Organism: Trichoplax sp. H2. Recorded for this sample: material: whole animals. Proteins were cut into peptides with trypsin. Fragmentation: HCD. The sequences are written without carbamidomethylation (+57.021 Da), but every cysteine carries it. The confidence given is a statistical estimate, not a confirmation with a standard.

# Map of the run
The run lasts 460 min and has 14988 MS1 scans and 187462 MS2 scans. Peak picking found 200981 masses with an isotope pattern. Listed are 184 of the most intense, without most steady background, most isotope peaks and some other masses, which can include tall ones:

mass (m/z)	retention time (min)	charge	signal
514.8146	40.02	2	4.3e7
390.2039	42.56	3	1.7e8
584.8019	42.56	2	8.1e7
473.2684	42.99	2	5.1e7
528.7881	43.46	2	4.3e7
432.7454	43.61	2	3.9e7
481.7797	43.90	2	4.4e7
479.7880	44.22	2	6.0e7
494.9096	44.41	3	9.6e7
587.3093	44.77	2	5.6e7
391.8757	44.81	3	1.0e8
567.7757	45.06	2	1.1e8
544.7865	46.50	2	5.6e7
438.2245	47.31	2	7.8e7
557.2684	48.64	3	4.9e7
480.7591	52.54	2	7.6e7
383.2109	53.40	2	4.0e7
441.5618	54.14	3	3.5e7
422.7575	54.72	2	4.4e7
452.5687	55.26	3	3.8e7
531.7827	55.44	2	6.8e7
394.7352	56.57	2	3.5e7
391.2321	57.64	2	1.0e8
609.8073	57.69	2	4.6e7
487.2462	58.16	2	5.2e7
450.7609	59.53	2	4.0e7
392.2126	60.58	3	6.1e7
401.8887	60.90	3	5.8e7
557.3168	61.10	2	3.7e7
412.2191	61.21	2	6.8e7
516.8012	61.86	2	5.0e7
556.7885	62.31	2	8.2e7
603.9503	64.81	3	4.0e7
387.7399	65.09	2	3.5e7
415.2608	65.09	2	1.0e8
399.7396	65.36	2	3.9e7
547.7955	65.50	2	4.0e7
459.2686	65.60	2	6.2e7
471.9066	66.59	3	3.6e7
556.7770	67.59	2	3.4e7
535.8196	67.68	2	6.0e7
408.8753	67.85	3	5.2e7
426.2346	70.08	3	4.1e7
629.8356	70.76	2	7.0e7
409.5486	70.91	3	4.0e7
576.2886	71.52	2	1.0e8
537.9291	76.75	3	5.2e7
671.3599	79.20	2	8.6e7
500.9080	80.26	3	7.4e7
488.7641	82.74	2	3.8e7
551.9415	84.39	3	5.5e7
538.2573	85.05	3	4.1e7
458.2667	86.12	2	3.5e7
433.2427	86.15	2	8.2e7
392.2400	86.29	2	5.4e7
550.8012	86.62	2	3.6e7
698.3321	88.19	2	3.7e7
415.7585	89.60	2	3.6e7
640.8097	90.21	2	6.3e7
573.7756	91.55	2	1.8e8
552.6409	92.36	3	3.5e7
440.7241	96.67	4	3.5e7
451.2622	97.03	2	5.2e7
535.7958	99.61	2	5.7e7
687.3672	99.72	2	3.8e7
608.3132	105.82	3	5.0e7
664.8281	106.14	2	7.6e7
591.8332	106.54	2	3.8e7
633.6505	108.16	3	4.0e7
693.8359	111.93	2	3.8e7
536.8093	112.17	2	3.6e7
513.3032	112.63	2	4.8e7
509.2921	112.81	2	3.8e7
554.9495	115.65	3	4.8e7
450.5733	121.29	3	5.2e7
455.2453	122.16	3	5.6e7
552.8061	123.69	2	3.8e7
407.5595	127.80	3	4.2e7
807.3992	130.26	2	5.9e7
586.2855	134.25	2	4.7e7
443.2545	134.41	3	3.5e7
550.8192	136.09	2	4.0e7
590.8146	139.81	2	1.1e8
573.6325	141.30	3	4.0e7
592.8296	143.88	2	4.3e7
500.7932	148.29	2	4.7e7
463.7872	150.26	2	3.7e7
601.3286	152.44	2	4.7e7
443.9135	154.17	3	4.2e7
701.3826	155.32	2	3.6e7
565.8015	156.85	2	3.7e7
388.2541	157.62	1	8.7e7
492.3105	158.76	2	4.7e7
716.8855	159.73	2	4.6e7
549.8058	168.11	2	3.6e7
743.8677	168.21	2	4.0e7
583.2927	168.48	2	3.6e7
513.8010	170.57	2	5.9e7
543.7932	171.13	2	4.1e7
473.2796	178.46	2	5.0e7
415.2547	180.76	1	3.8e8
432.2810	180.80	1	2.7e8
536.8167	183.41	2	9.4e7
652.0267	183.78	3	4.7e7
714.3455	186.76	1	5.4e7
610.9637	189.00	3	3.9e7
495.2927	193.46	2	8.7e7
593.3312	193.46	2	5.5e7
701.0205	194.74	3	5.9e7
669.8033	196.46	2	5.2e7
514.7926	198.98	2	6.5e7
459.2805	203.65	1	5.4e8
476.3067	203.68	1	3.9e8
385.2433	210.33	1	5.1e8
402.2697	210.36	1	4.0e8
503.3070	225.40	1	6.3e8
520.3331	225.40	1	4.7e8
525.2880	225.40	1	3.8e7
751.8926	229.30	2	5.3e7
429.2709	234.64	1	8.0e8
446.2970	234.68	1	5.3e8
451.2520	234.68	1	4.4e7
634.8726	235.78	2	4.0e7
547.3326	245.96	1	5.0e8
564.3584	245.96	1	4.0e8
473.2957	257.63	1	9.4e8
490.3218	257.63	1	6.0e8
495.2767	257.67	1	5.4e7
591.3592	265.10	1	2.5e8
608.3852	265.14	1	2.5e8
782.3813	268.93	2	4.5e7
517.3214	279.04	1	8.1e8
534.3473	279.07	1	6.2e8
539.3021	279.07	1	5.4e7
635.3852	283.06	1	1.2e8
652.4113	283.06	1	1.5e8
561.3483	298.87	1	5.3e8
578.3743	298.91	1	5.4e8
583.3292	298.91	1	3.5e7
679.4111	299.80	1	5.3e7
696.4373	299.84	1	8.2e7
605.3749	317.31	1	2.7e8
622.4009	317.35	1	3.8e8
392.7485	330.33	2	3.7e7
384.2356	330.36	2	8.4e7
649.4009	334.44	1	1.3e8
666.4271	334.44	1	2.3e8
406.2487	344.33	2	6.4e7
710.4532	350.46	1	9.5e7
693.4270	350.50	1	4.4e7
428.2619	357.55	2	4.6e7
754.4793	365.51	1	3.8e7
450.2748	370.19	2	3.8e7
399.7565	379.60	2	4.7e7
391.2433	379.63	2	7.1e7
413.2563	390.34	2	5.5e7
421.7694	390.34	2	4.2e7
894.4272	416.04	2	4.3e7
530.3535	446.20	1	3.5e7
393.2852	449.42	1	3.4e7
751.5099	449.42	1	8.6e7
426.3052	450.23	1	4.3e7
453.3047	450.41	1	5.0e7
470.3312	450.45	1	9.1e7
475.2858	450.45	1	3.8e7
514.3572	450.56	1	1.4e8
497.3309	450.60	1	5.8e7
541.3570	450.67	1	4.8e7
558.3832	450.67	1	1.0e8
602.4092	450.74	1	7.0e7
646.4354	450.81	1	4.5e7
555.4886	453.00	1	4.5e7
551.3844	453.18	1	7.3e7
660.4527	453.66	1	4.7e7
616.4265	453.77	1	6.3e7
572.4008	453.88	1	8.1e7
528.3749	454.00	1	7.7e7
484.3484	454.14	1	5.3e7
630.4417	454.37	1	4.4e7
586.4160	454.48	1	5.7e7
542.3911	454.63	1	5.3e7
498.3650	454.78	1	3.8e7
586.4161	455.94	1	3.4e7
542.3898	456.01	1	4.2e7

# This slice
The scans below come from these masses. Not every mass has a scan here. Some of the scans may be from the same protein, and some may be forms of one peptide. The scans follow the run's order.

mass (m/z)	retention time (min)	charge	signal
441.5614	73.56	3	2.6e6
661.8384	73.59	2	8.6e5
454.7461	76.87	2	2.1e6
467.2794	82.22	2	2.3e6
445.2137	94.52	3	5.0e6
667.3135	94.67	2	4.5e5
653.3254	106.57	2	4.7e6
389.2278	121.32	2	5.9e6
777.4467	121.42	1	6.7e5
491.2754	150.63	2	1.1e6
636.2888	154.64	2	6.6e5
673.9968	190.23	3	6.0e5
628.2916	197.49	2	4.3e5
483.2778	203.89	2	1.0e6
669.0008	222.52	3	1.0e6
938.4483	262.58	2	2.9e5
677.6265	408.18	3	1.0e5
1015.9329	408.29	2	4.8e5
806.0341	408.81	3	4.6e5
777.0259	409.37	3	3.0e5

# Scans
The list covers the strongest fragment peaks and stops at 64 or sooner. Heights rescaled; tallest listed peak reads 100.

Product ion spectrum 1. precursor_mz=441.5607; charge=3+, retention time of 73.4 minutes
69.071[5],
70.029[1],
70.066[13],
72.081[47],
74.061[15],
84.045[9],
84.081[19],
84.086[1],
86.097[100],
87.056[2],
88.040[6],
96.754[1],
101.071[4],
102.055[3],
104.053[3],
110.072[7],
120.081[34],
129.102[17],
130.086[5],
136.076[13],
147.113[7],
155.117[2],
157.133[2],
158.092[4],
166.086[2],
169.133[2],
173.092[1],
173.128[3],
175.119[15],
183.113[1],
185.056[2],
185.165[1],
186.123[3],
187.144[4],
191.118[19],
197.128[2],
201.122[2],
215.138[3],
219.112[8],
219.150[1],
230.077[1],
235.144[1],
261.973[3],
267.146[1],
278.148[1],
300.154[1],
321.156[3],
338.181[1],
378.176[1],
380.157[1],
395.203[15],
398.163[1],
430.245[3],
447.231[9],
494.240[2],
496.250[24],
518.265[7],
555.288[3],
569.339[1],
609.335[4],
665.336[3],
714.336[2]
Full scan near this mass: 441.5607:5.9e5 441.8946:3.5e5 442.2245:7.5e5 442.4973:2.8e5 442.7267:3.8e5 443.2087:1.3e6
Possible peptides:
1. DNGKAEVITGYR - firm, 99%
Protein: Glutamate dehydrogenase (TRIADDRAFT_36699, B3SB32, Trichoplax adhaerens)
Assignments:
V immonium	72.081
T immonium	74.061
E-H2O immonium	84.045
K-NH3 immonium	84.081
L/I immonium	86.097
N immonium	87.056
a1	88.040
E immonium	102.055
Y immonium	136.076
y1-NH3	158.092
y1	175.119
internal GK	186.123
internal IT-CO	187.144
internal IT-H2O	197.128
internal IT	215.138
b2	230.077
internal AEV	300.154
y2-NH3	321.156
y2	338.181
y3-NH3	378.176
y3	395.203
b4-NH3	398.163
y4	496.250
y5	609.335
b7	714.336
Likely co-fragmented peptide: AFFAGSQR/2 at m/z 442.22, with b2 219.112, y4 447.231, b5 494.240, y5 518.265, y6 665.336

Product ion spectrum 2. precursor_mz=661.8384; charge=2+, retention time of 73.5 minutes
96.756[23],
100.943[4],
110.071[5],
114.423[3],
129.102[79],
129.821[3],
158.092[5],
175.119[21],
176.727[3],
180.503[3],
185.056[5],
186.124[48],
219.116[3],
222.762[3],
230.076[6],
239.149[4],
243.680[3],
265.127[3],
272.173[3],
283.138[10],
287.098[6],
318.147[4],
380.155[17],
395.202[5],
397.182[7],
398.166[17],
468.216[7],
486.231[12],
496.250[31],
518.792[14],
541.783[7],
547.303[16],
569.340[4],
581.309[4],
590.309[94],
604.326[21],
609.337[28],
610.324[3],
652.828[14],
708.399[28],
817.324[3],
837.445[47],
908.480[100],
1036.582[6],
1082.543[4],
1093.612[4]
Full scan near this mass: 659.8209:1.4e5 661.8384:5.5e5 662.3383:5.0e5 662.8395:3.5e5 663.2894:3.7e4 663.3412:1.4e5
The same neutral mass as scan 1, at another charge and at about the same time. The peaks in common include that scan's b2, y1, y3, y4 and y5.
Possible peptides:
1. DNGKAEVITGYR - firm, 99%
Protein: Glutamate dehydrogenase (TRIADDRAFT_36699, B3SB32, Trichoplax adhaerens)
Assignments:
y1-NH3	158.092
y1	175.119
internal GK	186.124
b2	230.076
b3	287.098
y3	395.202
b4-H2O	397.182
b4-NH3	398.166
b5-H2O	468.216
b5	486.231
y4	496.250
y9++	518.792
y10++	547.303
y11++	604.326
y5	609.337
p-H2O++	652.828
y6	708.399
y7	837.445
y8	908.480
y9	1036.582
y10	1093.612

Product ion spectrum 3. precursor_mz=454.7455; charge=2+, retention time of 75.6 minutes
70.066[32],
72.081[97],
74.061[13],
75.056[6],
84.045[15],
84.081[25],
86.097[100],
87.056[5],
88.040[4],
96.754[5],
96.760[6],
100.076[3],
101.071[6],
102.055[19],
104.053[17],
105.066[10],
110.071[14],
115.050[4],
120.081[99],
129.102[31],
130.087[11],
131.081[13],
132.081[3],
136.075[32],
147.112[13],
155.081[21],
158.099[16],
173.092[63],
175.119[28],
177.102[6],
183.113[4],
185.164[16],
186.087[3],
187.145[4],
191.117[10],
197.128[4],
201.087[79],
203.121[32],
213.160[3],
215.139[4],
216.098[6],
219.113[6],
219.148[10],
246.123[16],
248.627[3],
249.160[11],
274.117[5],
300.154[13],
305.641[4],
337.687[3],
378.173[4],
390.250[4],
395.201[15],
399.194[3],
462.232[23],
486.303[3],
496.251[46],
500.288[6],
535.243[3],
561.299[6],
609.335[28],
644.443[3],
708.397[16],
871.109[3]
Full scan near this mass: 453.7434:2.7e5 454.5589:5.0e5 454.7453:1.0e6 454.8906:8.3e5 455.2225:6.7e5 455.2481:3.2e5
Relative to scan 1, this peptide measures about 414.18 Da lighter. The peaks in common include that scan's y1, y3, y4 and y5. Shifted by that mass: that scan's b7 to 300.154 (b3 here).
Possible peptides:
1. AEVITGYR - firm, 99%
Protein: Glutamate dehydrogenase (TRIADDRAFT_36699, B3SB32, Trichoplax adhaerens)
Assignments:
V immonium	72.081
T immonium	74.061
E-H2O immonium	84.045
L/I immonium	86.097
E immonium	102.055
Y immonium	136.075
a2	173.092
y1	175.119
internal VI-CO	185.164
internal IT-CO	187.145
internal IT-H2O	197.128
b2	201.087
internal VI	213.160
internal IT	215.139
y4++	248.627
b3	300.154
y3-NH3	378.173
y3	395.201
y4	496.251
y5	609.335
y6	708.397

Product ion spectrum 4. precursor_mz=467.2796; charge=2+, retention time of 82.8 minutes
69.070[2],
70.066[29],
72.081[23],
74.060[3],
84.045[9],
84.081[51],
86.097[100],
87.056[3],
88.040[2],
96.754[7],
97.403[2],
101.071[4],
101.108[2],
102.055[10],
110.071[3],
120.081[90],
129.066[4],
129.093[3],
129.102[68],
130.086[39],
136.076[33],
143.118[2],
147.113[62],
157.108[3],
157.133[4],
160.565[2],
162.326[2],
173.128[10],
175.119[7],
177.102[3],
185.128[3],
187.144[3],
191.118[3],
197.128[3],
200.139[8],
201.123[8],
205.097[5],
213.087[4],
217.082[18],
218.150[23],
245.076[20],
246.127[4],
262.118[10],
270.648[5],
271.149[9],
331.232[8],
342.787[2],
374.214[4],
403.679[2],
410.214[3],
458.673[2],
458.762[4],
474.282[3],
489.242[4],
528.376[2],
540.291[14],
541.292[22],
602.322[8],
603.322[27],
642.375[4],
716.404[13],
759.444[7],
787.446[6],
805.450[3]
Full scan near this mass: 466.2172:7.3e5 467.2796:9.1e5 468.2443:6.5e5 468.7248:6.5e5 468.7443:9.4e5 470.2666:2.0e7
Possible peptides:
1. RFAVELAK - good, 90%
Protein: Glutamate dehydrogenase (TRIADDRAFT_36699, B3SB32, Trichoplax adhaerens)
Assignments:
V immonium	72.081
E-H2O immonium	84.045
K-NH3 immonium	84.081
L/I immonium	86.097
K immonium	101.108
E immonium	102.055
F immonium	120.081
y1-H2O	129.102
y1-NH3	130.086
y1	147.113
internal LA-CO	157.133
internal LA	185.128
y2-H2O	200.139
y2-NH3	201.123
y2	218.150
y3	331.232
p-NH3++	458.762
b4	474.282
b5	603.322
b6	716.404
y7-H2O	759.444
b7	787.446

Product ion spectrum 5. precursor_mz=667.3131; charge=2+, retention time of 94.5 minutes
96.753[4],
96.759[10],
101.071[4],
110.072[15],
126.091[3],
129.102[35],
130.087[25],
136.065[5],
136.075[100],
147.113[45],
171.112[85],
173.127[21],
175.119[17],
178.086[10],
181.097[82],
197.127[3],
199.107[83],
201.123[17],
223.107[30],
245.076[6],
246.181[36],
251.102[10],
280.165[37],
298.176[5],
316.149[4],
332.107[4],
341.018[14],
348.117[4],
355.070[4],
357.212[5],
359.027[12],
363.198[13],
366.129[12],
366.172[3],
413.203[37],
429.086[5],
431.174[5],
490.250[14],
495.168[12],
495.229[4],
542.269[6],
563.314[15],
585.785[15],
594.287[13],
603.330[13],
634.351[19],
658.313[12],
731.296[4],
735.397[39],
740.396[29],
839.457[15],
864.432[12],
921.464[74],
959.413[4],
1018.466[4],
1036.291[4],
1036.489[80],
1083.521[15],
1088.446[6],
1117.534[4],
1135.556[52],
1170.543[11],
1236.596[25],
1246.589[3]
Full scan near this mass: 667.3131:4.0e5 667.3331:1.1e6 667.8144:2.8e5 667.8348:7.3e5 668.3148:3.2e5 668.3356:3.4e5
Possible peptides:
1. YSDEVHLDEVK - good, 90%
Protein: Glutamate dehydrogenase (TRIADDRAFT_36699, B3SB32, Trichoplax adhaerens)
Assignments:
H immonium	110.072
y1-H2O	129.102
y1-NH3	130.087
Y immonium	136.075
y1	147.113
a2	223.107
y2	246.181
b2	251.102
internal SDE	332.107
b3-H2O	348.117
y3-H2O	357.212
b3	366.129
internal SDEV	431.174
y4	490.250
b4	495.168
y9++	542.269
y10++	585.785
y5	603.330
p-H2O++	658.313
b6	731.296
y6	740.396
y7	839.457
b8	959.413
y9	1083.521
b9	1088.446
y10	1170.543
Likely co-fragmented peptide: PTVDGETASLSTR/2 at m/z 667.33, with y1 175.119, b2 199.107, b3 298.176, y3 363.198, b4 413.203, y5 563.314, y6 634.351, y7 735.397, y9 921.464, y10 1036.489, y11 1135.556, y12 1236.596

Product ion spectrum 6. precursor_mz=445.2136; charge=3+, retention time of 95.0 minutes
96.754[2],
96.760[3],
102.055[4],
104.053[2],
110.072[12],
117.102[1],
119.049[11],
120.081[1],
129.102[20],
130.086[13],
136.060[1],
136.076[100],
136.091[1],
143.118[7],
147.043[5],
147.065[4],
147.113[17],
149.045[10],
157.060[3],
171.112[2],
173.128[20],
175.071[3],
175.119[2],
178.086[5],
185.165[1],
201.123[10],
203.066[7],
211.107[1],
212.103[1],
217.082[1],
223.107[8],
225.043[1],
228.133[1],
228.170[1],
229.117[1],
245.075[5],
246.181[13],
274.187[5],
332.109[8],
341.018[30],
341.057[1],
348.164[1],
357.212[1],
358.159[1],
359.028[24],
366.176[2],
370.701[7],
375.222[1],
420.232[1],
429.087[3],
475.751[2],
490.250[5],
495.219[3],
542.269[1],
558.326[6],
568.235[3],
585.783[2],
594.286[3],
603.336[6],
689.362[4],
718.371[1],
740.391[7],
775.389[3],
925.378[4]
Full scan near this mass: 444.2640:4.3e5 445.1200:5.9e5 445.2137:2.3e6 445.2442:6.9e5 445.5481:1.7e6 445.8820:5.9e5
Same neutral mass as scan 5, in a different charge state and at about the same time. Shared peaks include scan 5's y1, y2, y4, y5, y6, y9++ and y10++.
Possible peptides:
1. YSDEVHLDEVK - firm, 99%
Protein: Glutamate dehydrogenase (TRIADDRAFT_36699, B3SB32, Trichoplax adhaerens)
Assignments:
E immonium	102.055
H immonium	110.072
y1-H2O	129.102
y1-NH3	130.086
Y immonium	136.076
y1	147.113
internal SD-CO	175.071
internal EV-CO	201.123
internal SD	203.066
internal EV-H2O	211.107
internal DE-CO	217.082
a2	223.107
y2-H2O	228.170
internal EV	229.117
internal DE	245.075
y2	246.181
internal SDE	332.109
internal EVH-H2O	348.164
y3-H2O	357.212
internal LDE	358.159
internal EVH	366.176
y6++	370.701
y3	375.222
y7++	420.232
y8-H2O++	475.751
y4	490.250
internal HLDE	495.219
y9++	542.269
y10++	585.783
y5	603.336
y6	740.391

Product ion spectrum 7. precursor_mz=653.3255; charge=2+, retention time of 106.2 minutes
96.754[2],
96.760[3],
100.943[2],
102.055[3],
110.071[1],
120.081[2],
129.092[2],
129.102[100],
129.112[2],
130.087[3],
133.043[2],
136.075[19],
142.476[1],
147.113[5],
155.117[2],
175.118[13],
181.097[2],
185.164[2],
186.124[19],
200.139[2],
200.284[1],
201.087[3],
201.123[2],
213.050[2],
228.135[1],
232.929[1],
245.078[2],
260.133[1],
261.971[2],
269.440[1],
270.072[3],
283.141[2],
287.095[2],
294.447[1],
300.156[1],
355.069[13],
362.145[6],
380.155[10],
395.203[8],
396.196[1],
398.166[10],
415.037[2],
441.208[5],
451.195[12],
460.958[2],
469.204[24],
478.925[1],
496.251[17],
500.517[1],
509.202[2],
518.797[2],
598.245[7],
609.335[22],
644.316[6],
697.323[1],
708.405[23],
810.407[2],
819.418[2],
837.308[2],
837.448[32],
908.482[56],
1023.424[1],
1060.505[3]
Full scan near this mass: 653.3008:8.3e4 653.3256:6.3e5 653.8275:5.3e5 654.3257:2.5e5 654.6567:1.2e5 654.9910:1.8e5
Relative to scan 1, the neutral mass is about 17.02 Da lighter. Recurring here: that scan's y1, y3, y4 and y5. Shifted by that mass: scan 1's b2 to 213.050.
Possible peptides:
1. DN[Ammonia-loss]GKAEVITGYR - fair, 70%
Protein: Glutamate dehydrogenase (TRIADDRAFT_36699, B3SB32, Trichoplax adhaerens), if the peptide is right
Assignments:
E immonium	102.055
R immonium	129.112
Y immonium	136.075
y1	175.118
internal GK	186.124
internal KA	200.139
internal AE	201.087
b2	213.050
b3	270.072
internal N[Ammonia-loss]GK	283.141
internal AEV	300.156
b4-H2O	380.155
y3	395.203
b4	398.166
a5	441.208
b5-H2O	451.195
b5	469.204
y4	496.251
y9++	518.797
b6	598.245
y5	609.335
p-H2O++	644.316
y6	708.405
y7	837.448
y8	908.482

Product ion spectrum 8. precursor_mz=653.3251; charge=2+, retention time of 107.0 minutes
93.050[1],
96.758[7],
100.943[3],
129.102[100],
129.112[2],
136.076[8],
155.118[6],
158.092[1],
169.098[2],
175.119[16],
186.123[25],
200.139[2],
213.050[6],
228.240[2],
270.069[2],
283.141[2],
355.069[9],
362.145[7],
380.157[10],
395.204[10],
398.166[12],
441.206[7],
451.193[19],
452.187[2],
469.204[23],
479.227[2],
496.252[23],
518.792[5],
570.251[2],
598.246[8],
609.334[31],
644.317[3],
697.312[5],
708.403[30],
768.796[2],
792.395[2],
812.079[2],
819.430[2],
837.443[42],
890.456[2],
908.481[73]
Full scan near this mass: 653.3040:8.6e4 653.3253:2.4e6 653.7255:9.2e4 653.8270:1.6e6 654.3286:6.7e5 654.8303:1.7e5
Against scan 1, the neutral mass is about 17.02 Da lighter. The peaks in common include scan 1's y1, y3, y4 and y5. Shifted by that mass: scan 1's b2 to 213.050, b7 to 697.312.
Possible peptides:
1. DN[Ammonia-loss]GKAEVITGYR - fair, 75%
Protein: Glutamate dehydrogenase (TRIADDRAFT_36699, B3SB32, Trichoplax adhaerens), if the peptide is right
Assignments:
R immonium	129.112
Y immonium	136.076
y1-NH3	158.092
y1	175.119
internal GK	186.123
internal KA	200.139
b2	213.050
b3	270.069
internal N[Ammonia-loss]GK	283.141
b4-H2O	380.157
y3	395.204
b4	398.166
a5	441.206
b5-H2O	451.193
b5	469.204
y4-NH3	479.227
y4	496.252
y9++	518.792
a6	570.251
b6	598.246
y5	609.334
p-H2O++	644.317
b7	697.312
y6	708.403
b8-H2O	792.395
y7-H2O	819.430
y7	837.443
y8	908.481

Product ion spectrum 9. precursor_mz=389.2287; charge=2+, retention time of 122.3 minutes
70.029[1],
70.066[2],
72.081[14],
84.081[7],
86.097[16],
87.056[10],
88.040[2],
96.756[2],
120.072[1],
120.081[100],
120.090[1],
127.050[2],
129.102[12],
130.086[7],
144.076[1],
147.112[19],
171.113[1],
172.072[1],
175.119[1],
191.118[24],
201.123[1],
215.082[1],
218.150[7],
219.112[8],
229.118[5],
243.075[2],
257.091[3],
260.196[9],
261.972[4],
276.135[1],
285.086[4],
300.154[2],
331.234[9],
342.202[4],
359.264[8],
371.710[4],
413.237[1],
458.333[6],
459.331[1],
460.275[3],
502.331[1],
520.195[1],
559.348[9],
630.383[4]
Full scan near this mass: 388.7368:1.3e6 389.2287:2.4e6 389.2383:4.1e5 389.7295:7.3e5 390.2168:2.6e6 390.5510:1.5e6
Against scan 4, this peptide measures about 156.10 Da lighter. Recurring here: that scan's y1, y2 and y3.
Possible peptides:
1. FAVELAK - firm, 99%
Protein: Glutamate dehydrogenase (TRIADDRAFT_36699, B3SB32, Trichoplax adhaerens)
Assignments:
V immonium	72.081
K-NH3 immonium	84.081
L/I immonium	86.097
F immonium	120.081
y1-H2O	129.102
y1-NH3	130.086
y1	147.112
internal AV	171.113
a2	191.118
y2-NH3	201.123
y2	218.150
b2	219.112
internal VE	229.118
internal AVE	300.154
y3	331.234
internal VEL	342.202
internal AVEL	413.237
y4	460.275
y5	559.348
y6	630.383

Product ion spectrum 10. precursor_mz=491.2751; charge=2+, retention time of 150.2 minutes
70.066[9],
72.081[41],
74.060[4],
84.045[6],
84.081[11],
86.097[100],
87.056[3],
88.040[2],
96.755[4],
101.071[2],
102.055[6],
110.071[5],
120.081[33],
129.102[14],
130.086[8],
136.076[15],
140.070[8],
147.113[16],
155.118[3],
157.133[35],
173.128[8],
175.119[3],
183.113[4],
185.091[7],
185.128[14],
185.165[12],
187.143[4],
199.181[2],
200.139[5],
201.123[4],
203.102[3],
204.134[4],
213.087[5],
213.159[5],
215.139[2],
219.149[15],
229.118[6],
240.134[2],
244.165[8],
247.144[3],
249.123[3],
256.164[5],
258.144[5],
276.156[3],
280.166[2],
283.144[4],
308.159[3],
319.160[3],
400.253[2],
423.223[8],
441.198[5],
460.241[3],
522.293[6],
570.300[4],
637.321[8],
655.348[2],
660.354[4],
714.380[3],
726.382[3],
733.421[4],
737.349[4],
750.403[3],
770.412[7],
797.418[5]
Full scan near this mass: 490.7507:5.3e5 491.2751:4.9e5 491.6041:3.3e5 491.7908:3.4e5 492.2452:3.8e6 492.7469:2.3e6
Possible peptides:
1. ALAALM[Oxidation]TFK - firm, 99%
Protein: Glutamate dehydrogenase (TRIADDRAFT_36699, B3SB32, Trichoplax adhaerens)
Assignments:
T immonium	74.060
K-NH3 immonium	84.081
L/I immonium	86.097
F immonium	120.081
y1-H2O	129.102
y1-NH3	130.086
y1	147.113
a2	157.133
b2	185.128
internal TF	249.123
b3	256.164
y5	655.348
y6	726.382
y7-CH4SO	733.421
y7	797.418
Likely co-fragmented peptide: ETLDVFEK/2 at m/z 490.75, with y2 276.156, y3 423.223, y4 522.293, y5 637.321, y6 750.403

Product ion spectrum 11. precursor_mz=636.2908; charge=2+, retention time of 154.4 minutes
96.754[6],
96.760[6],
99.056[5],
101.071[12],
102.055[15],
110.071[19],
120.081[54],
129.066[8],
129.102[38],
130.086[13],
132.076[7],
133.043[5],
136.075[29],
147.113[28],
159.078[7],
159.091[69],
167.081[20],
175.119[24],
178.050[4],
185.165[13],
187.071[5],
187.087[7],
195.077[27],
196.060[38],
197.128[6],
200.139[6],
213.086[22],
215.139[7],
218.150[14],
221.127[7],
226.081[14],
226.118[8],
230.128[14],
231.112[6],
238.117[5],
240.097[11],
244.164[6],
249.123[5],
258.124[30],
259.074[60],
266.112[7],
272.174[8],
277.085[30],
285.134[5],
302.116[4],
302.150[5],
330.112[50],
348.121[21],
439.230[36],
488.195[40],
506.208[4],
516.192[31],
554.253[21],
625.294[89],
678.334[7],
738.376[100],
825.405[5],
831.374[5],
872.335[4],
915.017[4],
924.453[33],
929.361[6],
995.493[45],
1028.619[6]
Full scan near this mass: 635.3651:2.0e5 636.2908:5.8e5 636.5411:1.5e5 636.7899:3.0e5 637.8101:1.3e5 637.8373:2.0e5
Possible peptides:
1. EM[Oxidation]AWIADTYR - firm, 99%
Protein: Glutamate dehydrogenase (TRIADDRAFT_36699, B3SB32, Trichoplax adhaerens)
Assignments:
a1	102.055
Y immonium	136.075
internal AD-CO	159.078
W immonium	159.091
y1	175.119
internal AD	187.071
b2-CH4SO	213.086
internal AW-CO	230.128
internal AW	258.124
b2-H2O	259.074
b2	277.085
b3-H2O	330.112
b3	348.121
y3	439.230
b4-H2O	516.192
y4	554.253
y5	625.294
y6	738.376
y7	924.453
y8	995.493

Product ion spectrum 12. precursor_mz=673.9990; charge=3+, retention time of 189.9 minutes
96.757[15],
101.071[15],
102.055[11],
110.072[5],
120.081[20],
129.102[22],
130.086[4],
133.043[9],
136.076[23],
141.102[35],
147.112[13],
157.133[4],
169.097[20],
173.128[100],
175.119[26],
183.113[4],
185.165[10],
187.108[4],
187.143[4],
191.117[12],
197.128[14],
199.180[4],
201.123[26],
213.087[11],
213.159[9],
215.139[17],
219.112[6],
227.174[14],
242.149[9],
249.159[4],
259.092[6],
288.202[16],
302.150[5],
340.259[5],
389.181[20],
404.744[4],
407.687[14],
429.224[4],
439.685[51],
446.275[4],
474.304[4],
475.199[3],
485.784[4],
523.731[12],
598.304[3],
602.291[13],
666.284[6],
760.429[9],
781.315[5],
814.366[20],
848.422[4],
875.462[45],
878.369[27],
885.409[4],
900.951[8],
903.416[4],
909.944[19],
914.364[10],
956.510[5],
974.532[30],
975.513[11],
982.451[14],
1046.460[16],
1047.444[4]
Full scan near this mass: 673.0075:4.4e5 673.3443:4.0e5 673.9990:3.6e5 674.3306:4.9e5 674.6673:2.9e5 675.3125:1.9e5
Possible peptides:
1. KGFLGTGVDVPAPDM[Oxidation]GTGER - good, 90%
Protein: Glutamate dehydrogenase (TRIADDRAFT_36699, B3SB32, Trichoplax adhaerens)
Assignments:
E immonium	102.055
F immonium	120.081
b2-NH3	169.097
y1	175.119
y8-CH4SO++	407.687
b9-H2O++	429.224
y8++	439.685
b4	446.275
y9++	475.199
y10++	523.731
y6-CH4SO	602.291
y6	666.284
b8	760.429
y7	781.315
y8-CH4SO	814.366
b9	875.462
y8	878.369
y9-CH4SO	885.409
b10-H2O	956.510
b10	974.532
y10-CH4SO	982.451
y10	1046.460

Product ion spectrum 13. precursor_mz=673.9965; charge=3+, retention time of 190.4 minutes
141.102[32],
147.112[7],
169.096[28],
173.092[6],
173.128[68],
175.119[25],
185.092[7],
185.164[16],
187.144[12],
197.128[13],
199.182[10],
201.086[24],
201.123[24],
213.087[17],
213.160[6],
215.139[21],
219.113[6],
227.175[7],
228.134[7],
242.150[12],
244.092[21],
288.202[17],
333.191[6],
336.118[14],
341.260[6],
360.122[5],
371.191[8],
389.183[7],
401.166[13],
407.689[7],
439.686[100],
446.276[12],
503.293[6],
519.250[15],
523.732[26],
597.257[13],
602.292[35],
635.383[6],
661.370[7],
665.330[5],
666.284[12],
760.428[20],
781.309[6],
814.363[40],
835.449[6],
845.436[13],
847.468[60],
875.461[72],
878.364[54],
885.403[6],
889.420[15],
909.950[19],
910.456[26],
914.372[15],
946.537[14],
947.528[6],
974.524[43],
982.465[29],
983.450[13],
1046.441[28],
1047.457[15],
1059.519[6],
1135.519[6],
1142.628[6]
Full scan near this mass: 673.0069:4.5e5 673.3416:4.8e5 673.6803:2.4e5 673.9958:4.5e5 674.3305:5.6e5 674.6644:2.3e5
Same precursor as scan 12. The peaks in common include that scan's b10, y1, y6, y7, y8, y8++, y10 and y10++.
Possible peptides:
1. KGFLGTGVDVPAPDM[Oxidation]GTGER - firm, 99%
Protein: Glutamate dehydrogenase (TRIADDRAFT_36699, B3SB32, Trichoplax adhaerens)
Assignments:
b2-NH3	169.096
y1	175.119
b3	333.191
internal PDM[Oxidation]	360.122
internal GVDV	371.191
y8-CH4SO++	407.689
y8++	439.686
b4	446.276
b5	503.293
y5	519.250
y10++	523.732
y6-CH4SO	602.292
b7	661.370
y6	666.284
b8	760.428
y7	781.309
y8-CH4SO	814.363
a9	847.468
b9	875.461
y8	878.364
y9-CH4SO	885.403
a10	946.537
b10	974.524
y10	1046.441
b12	1142.628

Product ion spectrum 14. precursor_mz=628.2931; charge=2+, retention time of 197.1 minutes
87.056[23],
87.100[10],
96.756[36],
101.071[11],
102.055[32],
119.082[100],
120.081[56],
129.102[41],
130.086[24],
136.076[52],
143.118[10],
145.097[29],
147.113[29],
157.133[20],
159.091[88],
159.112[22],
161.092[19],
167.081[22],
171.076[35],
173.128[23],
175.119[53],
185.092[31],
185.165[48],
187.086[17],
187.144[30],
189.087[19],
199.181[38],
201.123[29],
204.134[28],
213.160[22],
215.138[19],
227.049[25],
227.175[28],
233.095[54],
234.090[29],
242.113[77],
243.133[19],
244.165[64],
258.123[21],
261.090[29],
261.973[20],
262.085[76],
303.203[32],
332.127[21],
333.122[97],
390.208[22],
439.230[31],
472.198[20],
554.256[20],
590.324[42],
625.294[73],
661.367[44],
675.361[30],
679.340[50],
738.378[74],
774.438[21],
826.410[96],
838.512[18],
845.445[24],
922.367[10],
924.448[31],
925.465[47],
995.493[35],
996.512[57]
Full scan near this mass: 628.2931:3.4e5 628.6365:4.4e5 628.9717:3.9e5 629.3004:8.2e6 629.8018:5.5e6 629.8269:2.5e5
Relative to scan 11, the neutral mass is about 16.00 Da lighter. The peaks in common include that scan's y1, y3, y4, y5, y6, y7 and y8. Moved by the same mass: scan 11's b2 to 261.090, b3 to 332.127.
Possible peptides:
1. EMAWIADTYR - firm, 99%
Protein: Glutamate dehydrogenase (TRIADDRAFT_36699, B3SB32, Trichoplax adhaerens)
Assignments:
a1	102.055
Y immonium	136.076
W immonium	159.091
y1	175.119
a2	233.095
b2	261.090
b3	332.127
y3	439.230
y4	554.256
y5	625.294
y6	738.378
y7	924.448
y8	995.493

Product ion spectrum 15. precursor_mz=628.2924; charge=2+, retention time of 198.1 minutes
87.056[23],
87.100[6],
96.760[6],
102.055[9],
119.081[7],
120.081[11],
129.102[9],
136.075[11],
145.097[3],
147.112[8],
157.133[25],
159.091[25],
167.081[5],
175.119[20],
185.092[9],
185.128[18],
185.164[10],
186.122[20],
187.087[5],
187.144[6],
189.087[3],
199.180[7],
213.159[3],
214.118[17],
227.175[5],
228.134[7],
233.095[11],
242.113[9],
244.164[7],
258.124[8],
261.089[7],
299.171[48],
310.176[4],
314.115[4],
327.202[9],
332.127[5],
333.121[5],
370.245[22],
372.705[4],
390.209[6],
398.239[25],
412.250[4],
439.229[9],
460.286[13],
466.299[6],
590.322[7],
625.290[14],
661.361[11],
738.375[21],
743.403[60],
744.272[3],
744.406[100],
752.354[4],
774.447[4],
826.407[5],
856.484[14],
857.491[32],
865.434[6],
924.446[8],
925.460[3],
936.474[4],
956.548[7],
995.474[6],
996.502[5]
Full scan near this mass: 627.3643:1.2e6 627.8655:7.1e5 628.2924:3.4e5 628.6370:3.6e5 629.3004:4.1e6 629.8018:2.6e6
Same precursor as scan 14. The peaks in common include scan 14's b2, b3, y1, y3, y5, y6 and y7.
Possible peptides:
1. EMAWIADTYR - firm, 99%
Protein: Glutamate dehydrogenase (TRIADDRAFT_36699, B3SB32, Trichoplax adhaerens)
Assignments:
a1	102.055
Y immonium	136.075
W immonium	159.091
y1	175.119
a2	233.095
b2	261.089
b3-H2O	314.115
b3	332.127
y3	439.229
y5	625.290
y6	738.375
y7	924.446

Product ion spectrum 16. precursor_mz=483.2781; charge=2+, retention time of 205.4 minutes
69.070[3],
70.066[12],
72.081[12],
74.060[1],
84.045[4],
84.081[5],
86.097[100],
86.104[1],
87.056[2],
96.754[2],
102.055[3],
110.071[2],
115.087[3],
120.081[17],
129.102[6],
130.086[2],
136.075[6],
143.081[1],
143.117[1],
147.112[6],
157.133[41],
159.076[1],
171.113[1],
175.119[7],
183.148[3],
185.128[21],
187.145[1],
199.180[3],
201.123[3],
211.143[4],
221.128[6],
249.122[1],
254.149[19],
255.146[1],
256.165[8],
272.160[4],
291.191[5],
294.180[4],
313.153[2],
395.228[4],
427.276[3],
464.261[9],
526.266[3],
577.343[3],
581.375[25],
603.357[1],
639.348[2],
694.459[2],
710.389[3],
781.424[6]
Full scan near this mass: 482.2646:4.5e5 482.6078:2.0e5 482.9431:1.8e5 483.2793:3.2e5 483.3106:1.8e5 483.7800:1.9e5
Compared with scan 10, the neutral mass is about 15.99 Da lighter. Recurring here: that scan's b2, b3 and y1. Moved by the same mass: that scan's y5 to 639.348, y6 to 710.389, y7 to 781.424.
Possible peptides:
1. ALAALMTFK - firm, 99%
Protein: Glutamate dehydrogenase (TRIADDRAFT_36699, B3SB32, Trichoplax adhaerens)
Assignments:
T immonium	74.060
K-NH3 immonium	84.081
L/I immonium	86.097
internal AA-CO	115.087
F immonium	120.081
y1-H2O	129.102
y1-NH3	130.086
internal AA	143.081
y1	147.112
a2	157.133
b2	185.128
internal TF-CO	221.128
internal TF	249.122
b3	256.165
y2	294.180
y3	395.228
y4	526.266
y5	639.348
y6	710.389
y7	781.424

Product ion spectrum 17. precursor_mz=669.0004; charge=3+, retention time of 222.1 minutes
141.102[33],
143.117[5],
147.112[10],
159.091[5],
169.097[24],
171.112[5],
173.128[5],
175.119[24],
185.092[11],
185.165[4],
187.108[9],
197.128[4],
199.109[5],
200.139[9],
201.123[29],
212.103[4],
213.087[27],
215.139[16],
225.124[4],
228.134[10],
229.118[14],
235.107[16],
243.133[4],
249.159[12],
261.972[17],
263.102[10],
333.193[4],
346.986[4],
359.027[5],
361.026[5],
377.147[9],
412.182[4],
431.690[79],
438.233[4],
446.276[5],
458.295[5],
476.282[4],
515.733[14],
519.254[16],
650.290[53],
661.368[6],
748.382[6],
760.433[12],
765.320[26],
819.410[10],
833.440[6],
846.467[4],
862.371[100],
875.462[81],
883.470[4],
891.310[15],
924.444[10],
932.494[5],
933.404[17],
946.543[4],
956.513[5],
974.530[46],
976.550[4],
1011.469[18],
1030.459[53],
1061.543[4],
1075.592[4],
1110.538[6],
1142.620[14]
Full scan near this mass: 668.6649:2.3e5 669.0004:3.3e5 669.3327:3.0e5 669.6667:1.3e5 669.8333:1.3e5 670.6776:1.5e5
Possible peptides:
1. KGFLGTGVDVPAPDMGTGER as its M+1 isotope - firm, 99%
Protein: Glutamate dehydrogenase (TRIADDRAFT_36699, B3SB32, Trichoplax adhaerens)
Assignments:
internal LG-CO	143.117
b2-NH3	169.097
internal LG	171.112
y1	175.119
internal PD-CO	185.092
internal VP	197.128
internal PD	213.087
b3	333.193
y8++	431.690
b9++	438.233
b4	446.276
y10++	515.733
y5	519.254
y6	650.290
b7	661.368
b8	760.433
y7	765.320
y8	862.371
b9	875.462
y9	933.404
b10-H2O	956.513
b10	974.530
y10	1030.459
b12	1142.620

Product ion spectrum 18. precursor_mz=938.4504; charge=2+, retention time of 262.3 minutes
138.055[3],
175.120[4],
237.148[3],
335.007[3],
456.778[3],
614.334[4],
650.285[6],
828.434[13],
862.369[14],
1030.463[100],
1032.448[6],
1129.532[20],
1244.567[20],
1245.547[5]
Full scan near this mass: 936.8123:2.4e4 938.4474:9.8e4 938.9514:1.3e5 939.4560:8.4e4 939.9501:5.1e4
Possible peptides:
1. GFLGTGVDVPAPDMGTGER - good, 90%
Protein: Glutamate dehydrogenase (TRIADDRAFT_36699, B3SB32, Trichoplax adhaerens)
Assignments:
y1	175.120
b7-H2O	614.334
y6	650.285
b9-H2O	828.434
y8	862.369
y10	1030.463
y11	1129.532
y12	1244.567

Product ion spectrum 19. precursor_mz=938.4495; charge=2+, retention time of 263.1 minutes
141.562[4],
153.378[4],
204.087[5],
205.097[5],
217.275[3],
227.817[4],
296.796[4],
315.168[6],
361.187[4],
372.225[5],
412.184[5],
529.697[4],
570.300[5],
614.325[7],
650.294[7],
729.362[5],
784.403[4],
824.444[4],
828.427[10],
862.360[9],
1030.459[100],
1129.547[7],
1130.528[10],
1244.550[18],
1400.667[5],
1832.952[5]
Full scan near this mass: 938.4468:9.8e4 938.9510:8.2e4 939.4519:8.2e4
Same precursor as scan 18. The peaks in common include scan 18's y6, y8, y10, y11 and y12.
Possible peptides:
1. GFLGTGVDVPAPDMGTGER - good, 90%
Protein: Glutamate dehydrogenase (TRIADDRAFT_36699, B3SB32, Trichoplax adhaerens)
Assignments:
b2	205.097
internal GTGV	315.168
y3	361.187
b7-H2O	614.325
y6	650.294
b8-H2O	729.362
b9-H2O	828.427
y8	862.360
y10	1030.459
y11	1129.547
y12	1244.550
y14	1400.667

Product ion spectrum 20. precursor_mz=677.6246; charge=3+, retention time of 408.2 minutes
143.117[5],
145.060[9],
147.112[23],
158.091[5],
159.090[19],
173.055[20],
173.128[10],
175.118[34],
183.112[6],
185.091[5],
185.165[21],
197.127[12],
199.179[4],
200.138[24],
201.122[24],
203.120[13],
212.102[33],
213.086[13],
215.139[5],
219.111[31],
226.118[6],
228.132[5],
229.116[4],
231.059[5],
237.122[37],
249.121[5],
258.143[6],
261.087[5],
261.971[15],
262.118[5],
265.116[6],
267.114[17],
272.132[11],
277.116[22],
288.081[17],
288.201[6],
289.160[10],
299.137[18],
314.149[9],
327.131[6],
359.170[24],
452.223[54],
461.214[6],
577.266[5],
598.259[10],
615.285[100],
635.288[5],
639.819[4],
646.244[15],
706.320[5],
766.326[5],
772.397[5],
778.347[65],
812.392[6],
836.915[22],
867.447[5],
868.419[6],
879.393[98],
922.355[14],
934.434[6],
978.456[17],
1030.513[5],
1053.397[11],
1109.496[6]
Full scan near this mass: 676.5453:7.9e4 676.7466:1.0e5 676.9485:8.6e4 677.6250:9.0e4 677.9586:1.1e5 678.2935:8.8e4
Possible peptides:
1. GDDPNFFEMVTYYYNR - firm, 99%
Protein: Glutamate dehydrogenase (TRIADDRAFT_36699, B3SB32, Trichoplax adhaerens)
Assignments:
a2	145.060
y1-NH3	158.091
b2	173.055
internal VT-CO	173.128
y1	175.118
internal VT-H2O	183.112
internal DP-CO	185.091
internal VT	201.122
internal PN	212.102
internal DP	213.086
internal DD	231.059
internal TY-CO	237.122
internal FE-CO	249.121
internal EM	261.087
internal NF	262.118
internal TY	265.116
y2-NH3	272.132
internal FE	277.116
b3	288.081
y2	289.160
internal YY-CO	299.137
internal YY	327.131
internal PNF	359.170
y3	452.223
y4-NH3	598.259
y4	615.285
b6	646.244
y5	778.347
y6	879.393
b8	922.355
y7	978.456
b9	1053.397
y8	1109.496

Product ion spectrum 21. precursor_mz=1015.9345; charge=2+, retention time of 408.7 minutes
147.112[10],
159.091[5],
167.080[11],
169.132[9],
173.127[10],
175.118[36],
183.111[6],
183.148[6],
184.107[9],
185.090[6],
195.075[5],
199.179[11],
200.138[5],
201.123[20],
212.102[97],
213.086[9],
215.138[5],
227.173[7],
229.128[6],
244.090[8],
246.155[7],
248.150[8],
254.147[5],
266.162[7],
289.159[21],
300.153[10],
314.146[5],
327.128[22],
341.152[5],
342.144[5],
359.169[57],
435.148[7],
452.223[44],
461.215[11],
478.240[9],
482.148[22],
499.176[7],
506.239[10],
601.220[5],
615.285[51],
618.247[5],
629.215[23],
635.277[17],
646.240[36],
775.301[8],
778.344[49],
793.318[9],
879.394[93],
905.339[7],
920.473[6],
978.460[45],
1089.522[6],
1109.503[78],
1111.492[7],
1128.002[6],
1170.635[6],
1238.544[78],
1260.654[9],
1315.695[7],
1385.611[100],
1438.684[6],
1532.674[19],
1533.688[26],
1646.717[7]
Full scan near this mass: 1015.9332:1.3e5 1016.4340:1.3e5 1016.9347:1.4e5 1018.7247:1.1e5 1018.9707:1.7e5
The same neutral mass as scan 20, at another charge. Recurring here: that scan's y1, y2, y3, y4, y5, y6, y7 and y8.
Possible peptides:
1. GDDPNFFEMVTYYYNR - firm, 99%
Protein: Glutamate dehydrogenase (TRIADDRAFT_36699, B3SB32, Trichoplax adhaerens)
Assignments:
internal VT-CO	173.127
y1	175.118
internal VT-H2O	183.111
internal PN-CO	184.107
internal DP-CO	185.090
internal VT	201.123
internal PN	212.102
internal DP	213.086
y2	289.159
internal DPN	327.128
internal PNF	359.169
y3	452.223
b5-NH3	482.148
b5	499.176
internal PNFF	506.239
y4	615.285
a6	618.247
b6-NH3	629.215
internal PNFFE	635.277
b6	646.240
b7-H2O	775.301
y5	778.344
b7	793.318
y6	879.394
y7	978.460
y8	1109.503
y9	1238.544
y10	1385.611
y11	1532.674
y11 M+1	1533.688
y12	1646.717

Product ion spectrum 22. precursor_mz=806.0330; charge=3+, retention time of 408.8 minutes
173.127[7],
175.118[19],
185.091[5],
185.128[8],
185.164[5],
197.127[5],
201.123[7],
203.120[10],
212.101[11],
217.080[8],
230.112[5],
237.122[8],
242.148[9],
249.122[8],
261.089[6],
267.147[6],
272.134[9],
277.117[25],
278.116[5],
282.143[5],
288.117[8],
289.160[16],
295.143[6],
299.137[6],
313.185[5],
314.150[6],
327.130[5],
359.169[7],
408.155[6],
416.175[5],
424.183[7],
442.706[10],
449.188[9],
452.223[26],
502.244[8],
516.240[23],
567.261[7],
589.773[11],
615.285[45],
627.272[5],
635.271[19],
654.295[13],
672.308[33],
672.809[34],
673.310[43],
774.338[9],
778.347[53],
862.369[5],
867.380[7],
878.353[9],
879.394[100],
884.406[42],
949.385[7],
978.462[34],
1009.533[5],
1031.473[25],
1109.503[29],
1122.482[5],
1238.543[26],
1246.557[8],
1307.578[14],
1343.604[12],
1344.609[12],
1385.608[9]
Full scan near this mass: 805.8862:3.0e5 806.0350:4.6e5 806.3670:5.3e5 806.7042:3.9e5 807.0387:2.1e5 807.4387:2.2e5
Compared with scan 21, this peptide measures about 385.22 Da heavier. Recurring here: scan 21's y3, y4, y5, y6, y7, y8, y9 and y10. Moved by the same mass: that scan's b5 to 884.406 (b9 here), b6 to 1031.473 (b10 here).
Possible peptides:
1. SAVKGDDPNFFEMVTYYYNR - firm, 99%
Protein: Glutamate dehydrogenase (TRIADDRAFT_36699, B3SB32, Trichoplax adhaerens)
Assignments:
internal VT-CO	173.127
y1	175.118
internal VT	201.123
internal PN	212.101
internal FE-CO	249.122
internal EM	261.089
internal FF-CO	267.147
y2-NH3	272.134
internal FE	277.117
y2	289.160
internal FF	295.143
internal YY-CO	299.137
internal YY	327.130
internal PNF	359.169
internal FEM	408.155
internal KGDD	416.175
internal FFE	424.183
b9++	442.706
y3	452.223
b10++	516.240
b11++	589.773
y4	615.285
b12++	654.295
b7	673.310
y5	778.347
y6-NH3	862.369
b9-NH3	867.380
y6	879.394
b9	884.406
y7	978.462
b10	1031.473
y8	1109.503
y9	1238.543
b12	1307.578
y10	1385.608

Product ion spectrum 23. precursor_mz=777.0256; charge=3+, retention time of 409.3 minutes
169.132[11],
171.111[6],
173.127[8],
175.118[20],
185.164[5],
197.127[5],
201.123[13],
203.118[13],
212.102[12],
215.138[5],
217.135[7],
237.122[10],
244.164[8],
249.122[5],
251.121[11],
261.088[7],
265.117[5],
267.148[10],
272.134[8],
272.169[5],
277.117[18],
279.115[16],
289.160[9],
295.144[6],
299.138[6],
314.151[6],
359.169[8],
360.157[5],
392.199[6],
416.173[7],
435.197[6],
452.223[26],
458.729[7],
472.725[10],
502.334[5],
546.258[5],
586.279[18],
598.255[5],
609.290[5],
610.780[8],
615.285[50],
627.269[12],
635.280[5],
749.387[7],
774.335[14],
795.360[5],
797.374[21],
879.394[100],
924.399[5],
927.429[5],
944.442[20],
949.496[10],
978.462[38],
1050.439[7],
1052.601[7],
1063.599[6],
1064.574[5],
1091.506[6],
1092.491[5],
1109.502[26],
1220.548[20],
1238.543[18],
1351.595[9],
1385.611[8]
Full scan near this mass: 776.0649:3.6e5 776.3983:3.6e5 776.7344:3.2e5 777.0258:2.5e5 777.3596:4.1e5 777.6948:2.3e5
Relative to scan 22, the neutral mass is about 87.02 Da lighter. Recurring here: that scan's y2, y3, y4, y6, y7, y8, y9 and y10. Moved by the same mass, divided by the ion's charge: scan 22's b7 to 586.279 (b6 here), b9 to 797.374 (b8 here), b10 to 944.442 (b9 here), b10++ to 472.725 (b9++ here), b11++ to 546.258 (b10++ here).
Possible peptides:
1. AVKGDDPNFFEMVTYYYNR - firm, 99%
Protein: Glutamate dehydrogenase (TRIADDRAFT_36699, B3SB32, Trichoplax adhaerens)
Assignments:
b2	171.111
internal VT-CO	173.127
y1	175.118
internal VT	201.123
internal PN	212.102
internal TY-CO	237.122
internal FE-CO	249.122
internal EM	261.088
internal TY	265.117
internal FF-CO	267.148
y2-NH3	272.134
internal FE	277.117
y2	289.160
internal FF	295.144
internal PNF	359.169
internal EMV	360.157
internal KGDD	416.173
y3-NH3	435.197
y3	452.223
b9++	472.725
b10++	546.258
b6	586.279
y4-NH3	598.255
b11++	610.780
y4	615.285
internal PNFFE	635.280
b8	797.374
y6	879.394
b9	944.442
y7	978.462
b10	1091.506
y8	1109.502
b11	1220.548
y9	1238.543
b12	1351.595
y10	1385.611

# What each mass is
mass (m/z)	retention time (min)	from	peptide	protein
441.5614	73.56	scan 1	DNGKAEVITGYR	Glutamate dehydrogenase (B3SB32)
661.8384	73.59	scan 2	DNGKAEVITGYR	Glutamate dehydrogenase (B3SB32)
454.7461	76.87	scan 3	AEVITGYR	Glutamate dehydrogenase (B3SB32)
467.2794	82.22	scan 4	RFAVELAK	Glutamate dehydrogenase (B3SB32)
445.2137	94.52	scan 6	YSDEVHLDEVK	Glutamate dehydrogenase (B3SB32)
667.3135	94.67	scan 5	YSDEVHLDEVK	Glutamate dehydrogenase (B3SB32)
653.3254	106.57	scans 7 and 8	DN[Ammonia-loss]GKAEVITGYR (uncertain)	Glutamate dehydrogenase (B3SB32), if the peptide is right
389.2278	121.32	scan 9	FAVELAK	Glutamate dehydrogenase (B3SB32)
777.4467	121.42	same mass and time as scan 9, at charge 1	FAVELAK	Glutamate dehydrogenase (B3SB32)
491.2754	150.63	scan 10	ALAALM[Oxidation]TFK	Glutamate dehydrogenase (B3SB32)
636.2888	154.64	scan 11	EM[Oxidation]AWIADTYR	Glutamate dehydrogenase (B3SB32)
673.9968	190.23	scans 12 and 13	KGFLGTGVDVPAPDM[Oxidation]GTGER	Glutamate dehydrogenase (B3SB32)
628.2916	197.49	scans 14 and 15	EMAWIADTYR	Glutamate dehydrogenase (B3SB32)
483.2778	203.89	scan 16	ALAALMTFK	Glutamate dehydrogenase (B3SB32)
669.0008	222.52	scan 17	KGFLGTGVDVPAPDMGTGER as its M+1 isotope	Glutamate dehydrogenase (B3SB32)
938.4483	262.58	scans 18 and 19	GFLGTGVDVPAPDMGTGER	Glutamate dehydrogenase (B3SB32)
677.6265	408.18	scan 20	GDDPNFFEMVTYYYNR	Glutamate dehydrogenase (B3SB32)
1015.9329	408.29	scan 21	GDDPNFFEMVTYYYNR	Glutamate dehydrogenase (B3SB32)
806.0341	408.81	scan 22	SAVKGDDPNFFEMVTYYYNR	Glutamate dehydrogenase (B3SB32)
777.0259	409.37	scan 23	AVKGDDPNFFEMVTYYYNR	Glutamate dehydrogenase (B3SB32)

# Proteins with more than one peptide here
- Scans 1, 2, 3, 4, 5, 6, 9, 10, 11, 12, 13, 14, 15, 16, 17, 18, 19, 20, 21, 22 and 23: 12 peptides of Glutamate dehydrogenase (TRIADDRAFT_36699, B3SB32, Trichoplax adhaerens). These scans cover residues 5-24, 76-87, 103-122 and 155-192 of its 515 residues. Scans 7 and 8 may belong here too.